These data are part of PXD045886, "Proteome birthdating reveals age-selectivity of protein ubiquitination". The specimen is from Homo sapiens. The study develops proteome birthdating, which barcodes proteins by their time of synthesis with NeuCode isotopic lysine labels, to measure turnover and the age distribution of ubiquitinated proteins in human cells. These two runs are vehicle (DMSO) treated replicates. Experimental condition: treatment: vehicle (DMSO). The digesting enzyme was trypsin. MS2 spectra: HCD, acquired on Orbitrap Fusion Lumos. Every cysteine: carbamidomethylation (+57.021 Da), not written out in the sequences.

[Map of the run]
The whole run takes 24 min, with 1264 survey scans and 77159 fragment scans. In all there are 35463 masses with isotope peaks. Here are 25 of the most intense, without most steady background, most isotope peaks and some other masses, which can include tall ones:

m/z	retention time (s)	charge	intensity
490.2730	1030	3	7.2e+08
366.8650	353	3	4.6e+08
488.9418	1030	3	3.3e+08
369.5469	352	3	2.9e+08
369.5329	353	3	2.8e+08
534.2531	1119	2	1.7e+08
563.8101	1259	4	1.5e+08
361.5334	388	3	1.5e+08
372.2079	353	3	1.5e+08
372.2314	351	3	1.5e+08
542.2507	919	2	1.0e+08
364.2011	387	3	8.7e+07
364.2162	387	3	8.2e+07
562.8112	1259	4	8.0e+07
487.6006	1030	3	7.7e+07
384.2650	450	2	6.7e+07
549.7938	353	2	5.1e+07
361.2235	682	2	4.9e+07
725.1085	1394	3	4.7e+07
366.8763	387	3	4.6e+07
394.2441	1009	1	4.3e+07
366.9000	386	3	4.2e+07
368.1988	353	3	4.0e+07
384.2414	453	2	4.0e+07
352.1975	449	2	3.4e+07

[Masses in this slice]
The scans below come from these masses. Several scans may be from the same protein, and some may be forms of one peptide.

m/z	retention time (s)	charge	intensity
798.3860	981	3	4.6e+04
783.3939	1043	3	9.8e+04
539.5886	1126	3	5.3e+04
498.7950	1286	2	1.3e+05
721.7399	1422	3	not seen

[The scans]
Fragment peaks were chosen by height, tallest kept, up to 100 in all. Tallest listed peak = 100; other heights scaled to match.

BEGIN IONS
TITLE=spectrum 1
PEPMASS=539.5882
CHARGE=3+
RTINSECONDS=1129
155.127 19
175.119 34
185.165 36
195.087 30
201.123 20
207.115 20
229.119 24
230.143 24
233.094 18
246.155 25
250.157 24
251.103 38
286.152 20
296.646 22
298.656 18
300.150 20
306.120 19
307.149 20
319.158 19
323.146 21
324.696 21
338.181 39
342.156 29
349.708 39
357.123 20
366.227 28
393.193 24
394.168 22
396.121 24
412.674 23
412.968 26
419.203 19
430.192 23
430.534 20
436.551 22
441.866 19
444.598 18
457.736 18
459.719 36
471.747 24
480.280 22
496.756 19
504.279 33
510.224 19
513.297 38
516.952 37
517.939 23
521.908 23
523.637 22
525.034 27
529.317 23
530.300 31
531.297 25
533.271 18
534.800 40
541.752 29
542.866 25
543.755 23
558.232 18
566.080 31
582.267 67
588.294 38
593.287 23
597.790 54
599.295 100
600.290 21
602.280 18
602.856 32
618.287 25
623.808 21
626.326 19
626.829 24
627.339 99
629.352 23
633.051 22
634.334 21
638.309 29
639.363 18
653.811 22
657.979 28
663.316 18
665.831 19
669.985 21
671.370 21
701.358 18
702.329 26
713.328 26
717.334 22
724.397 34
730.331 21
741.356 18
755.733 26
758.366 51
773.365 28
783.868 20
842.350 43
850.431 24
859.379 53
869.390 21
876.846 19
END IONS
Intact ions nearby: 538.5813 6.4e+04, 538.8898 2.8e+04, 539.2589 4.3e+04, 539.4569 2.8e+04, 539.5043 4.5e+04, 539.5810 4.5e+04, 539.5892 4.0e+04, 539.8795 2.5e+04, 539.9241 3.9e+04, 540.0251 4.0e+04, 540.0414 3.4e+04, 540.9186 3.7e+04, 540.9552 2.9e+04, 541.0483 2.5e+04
Peptide matches:
* QGHIYMEMNFTNK[Label:2H(4)]: 99%
Protein: AP-2 complex subunit beta (AP2B1, P63010)
Interpreted peaks: b5 599.295; y5 627.339; b5-NH3 582.267; b7 859.379; b7-NH3 842.350; y4 513.297; y3 366.227; b7++ 430.192; b3 323.146; b6 730.331; b5++ 300.150; b3-NH3 306.120; b4-NH3 419.203; y6-NH3 741.356

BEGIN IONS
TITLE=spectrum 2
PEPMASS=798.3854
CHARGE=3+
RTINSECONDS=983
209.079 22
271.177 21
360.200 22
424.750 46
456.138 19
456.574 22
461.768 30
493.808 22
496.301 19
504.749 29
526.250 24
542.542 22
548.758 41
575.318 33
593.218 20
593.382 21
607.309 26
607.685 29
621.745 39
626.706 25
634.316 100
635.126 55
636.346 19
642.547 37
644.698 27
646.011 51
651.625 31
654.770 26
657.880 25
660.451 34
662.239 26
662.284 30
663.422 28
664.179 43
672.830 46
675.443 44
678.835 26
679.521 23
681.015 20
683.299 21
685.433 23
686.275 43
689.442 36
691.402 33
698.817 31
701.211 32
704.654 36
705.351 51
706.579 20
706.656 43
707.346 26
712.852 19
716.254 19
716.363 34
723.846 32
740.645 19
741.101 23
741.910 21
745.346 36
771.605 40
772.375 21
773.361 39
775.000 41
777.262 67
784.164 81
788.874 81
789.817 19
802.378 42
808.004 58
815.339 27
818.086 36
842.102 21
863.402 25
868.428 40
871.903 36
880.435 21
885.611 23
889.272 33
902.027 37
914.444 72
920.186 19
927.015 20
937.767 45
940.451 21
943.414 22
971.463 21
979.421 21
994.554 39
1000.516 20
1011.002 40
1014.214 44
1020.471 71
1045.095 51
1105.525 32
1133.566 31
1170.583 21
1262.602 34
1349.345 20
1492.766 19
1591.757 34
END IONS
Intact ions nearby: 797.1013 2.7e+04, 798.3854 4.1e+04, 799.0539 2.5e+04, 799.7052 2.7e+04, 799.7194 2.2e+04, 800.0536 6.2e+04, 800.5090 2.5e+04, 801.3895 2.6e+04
Peptide matches:
* MQNDSILK[GG]SELGNQSPSTSSR: 90%
Protein: Torsin-1A-interacting protein 1 (TOR1AIP1, Q5JTV8)
Interpreted peaks: y6 634.316; y10 1020.471; b7 802.378; b15-NH3++ 871.903; y14 1591.757; y12 1262.602; y11 1133.566; b11-NH3++ 678.835; b12-NH3++ 707.346

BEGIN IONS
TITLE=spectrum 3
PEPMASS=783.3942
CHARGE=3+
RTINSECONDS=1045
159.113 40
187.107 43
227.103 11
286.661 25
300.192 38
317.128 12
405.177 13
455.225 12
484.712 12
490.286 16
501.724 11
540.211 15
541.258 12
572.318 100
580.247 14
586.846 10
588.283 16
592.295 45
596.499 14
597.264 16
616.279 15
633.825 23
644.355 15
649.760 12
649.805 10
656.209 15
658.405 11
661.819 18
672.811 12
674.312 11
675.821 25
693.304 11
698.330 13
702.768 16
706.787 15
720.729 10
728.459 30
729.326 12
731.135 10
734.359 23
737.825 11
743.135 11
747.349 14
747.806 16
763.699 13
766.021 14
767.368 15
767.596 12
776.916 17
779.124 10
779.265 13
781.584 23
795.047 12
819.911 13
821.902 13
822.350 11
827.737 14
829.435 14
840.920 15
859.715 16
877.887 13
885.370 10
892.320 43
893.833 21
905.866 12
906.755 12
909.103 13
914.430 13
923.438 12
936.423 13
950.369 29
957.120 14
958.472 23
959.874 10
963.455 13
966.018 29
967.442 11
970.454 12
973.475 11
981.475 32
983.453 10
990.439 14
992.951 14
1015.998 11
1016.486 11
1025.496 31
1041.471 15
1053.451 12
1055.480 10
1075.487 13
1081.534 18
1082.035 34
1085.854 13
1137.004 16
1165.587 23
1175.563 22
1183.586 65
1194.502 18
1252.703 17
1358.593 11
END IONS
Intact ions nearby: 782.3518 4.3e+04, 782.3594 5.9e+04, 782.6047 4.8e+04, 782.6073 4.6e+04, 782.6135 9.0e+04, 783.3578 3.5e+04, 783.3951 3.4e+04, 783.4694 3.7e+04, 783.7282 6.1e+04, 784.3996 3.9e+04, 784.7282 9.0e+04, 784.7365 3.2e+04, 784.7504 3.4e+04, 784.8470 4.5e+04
Peptide matches:
* SVLSSGYQK[GG]TPQEWAPQTAR: 85%
Protein: Torsin-1A-interacting protein 1 (TOR1AIP1, Q5JTV8)
Interpreted peaks: y5 572.318; y10 1183.586; y10++ 592.295; b2 187.107; a2 159.113; b3 300.192; y18++ isotope 1082.035; y16++ 981.475; y5++ 286.661; y8 958.472; b10 1165.587; y18++ 1081.534; y7 829.435; y17-NH3++ 1016.486

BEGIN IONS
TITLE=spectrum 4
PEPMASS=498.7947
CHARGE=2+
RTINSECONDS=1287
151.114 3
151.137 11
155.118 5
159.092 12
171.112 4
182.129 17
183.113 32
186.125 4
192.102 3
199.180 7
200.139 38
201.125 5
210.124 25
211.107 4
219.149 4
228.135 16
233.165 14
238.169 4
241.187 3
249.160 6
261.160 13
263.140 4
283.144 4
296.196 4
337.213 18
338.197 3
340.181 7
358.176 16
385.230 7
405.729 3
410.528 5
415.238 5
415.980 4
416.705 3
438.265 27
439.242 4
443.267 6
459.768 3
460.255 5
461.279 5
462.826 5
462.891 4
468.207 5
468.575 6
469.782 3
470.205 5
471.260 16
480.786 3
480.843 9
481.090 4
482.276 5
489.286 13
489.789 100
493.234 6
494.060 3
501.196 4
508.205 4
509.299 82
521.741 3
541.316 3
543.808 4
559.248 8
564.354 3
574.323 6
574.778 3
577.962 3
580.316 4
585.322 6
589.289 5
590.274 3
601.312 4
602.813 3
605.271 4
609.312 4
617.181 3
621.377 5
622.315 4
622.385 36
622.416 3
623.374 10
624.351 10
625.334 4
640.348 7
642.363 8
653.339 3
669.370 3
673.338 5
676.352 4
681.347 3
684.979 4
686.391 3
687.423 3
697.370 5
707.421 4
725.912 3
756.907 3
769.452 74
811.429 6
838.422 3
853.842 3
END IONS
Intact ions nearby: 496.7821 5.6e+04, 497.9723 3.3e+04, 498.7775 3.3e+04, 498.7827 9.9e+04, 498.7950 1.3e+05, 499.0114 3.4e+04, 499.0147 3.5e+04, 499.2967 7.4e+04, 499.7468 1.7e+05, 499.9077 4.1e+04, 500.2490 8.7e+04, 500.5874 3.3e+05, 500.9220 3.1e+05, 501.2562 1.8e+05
Peptide matches:
* QVFLATWK[Label:2H(4)]: 99%
Protein: AP-2 complex subunit beta (AP2B1, P63010)
Interpreted peaks: precursor-H2O++ 489.789; y4 509.299; y6 769.452; a2 200.139; y5 622.385; y3 438.265; b2-H2O 210.124; y2 337.213; b4-NH3 471.260; b2 228.135; b3-NH3 358.176; FL-CO internal 233.165; FL internal 261.160; W immonium 159.092; y1 151.137; b6-H2O 642.363; y6++ 385.230; b2-NH3 211.107; b5-H2O 541.316

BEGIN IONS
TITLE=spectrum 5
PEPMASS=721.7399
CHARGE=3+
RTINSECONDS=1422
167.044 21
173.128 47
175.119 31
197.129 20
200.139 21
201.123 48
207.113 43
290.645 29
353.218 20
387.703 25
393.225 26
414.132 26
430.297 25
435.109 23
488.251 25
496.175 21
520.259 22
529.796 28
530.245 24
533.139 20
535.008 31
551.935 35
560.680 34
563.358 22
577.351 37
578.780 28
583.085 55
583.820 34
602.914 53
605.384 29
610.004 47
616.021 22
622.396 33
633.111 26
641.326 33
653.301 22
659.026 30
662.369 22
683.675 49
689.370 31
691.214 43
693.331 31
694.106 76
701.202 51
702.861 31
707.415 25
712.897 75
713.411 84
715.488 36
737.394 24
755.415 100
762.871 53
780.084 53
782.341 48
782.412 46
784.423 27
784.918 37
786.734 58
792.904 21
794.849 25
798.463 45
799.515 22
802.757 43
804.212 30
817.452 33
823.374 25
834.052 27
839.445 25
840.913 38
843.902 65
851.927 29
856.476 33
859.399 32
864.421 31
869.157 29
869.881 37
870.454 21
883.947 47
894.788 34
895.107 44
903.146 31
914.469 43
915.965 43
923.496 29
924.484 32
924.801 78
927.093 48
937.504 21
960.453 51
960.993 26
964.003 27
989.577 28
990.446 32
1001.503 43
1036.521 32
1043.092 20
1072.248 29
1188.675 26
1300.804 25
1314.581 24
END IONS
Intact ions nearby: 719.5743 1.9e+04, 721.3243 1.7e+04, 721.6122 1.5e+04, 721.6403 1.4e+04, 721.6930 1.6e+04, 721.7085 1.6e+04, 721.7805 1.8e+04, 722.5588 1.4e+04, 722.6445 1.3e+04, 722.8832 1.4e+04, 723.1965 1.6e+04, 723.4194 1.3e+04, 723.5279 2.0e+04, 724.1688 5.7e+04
Peptide matches: no reliable match

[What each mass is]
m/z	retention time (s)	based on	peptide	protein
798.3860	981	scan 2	MQNDSILK[GG]SELGNQSPSTSSR	TOR1AIP1
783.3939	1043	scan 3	SVLSSGYQK[GG]TPQEWAPQTAR	TOR1AIP1
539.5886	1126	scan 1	QGHIYMEMNFTNK[Label:2H(4)]	AP2B1
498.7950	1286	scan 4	QVFLATWK[Label:2H(4)]	AP2B1
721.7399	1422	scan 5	not assigned	-

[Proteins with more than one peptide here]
- Scans 1 and 4: 2 peptides of AP-2 complex subunit beta (AP2B1, P63010). These scans cover residues 733-745 and 835-842 of its 937 residues.
- Scans 2 and 3: 2 peptides of Torsin-1A-interacting protein 1 (TOR1AIP1, Q5JTV8). These scans cover residues 277-296 and 301-321 of its 583 residues.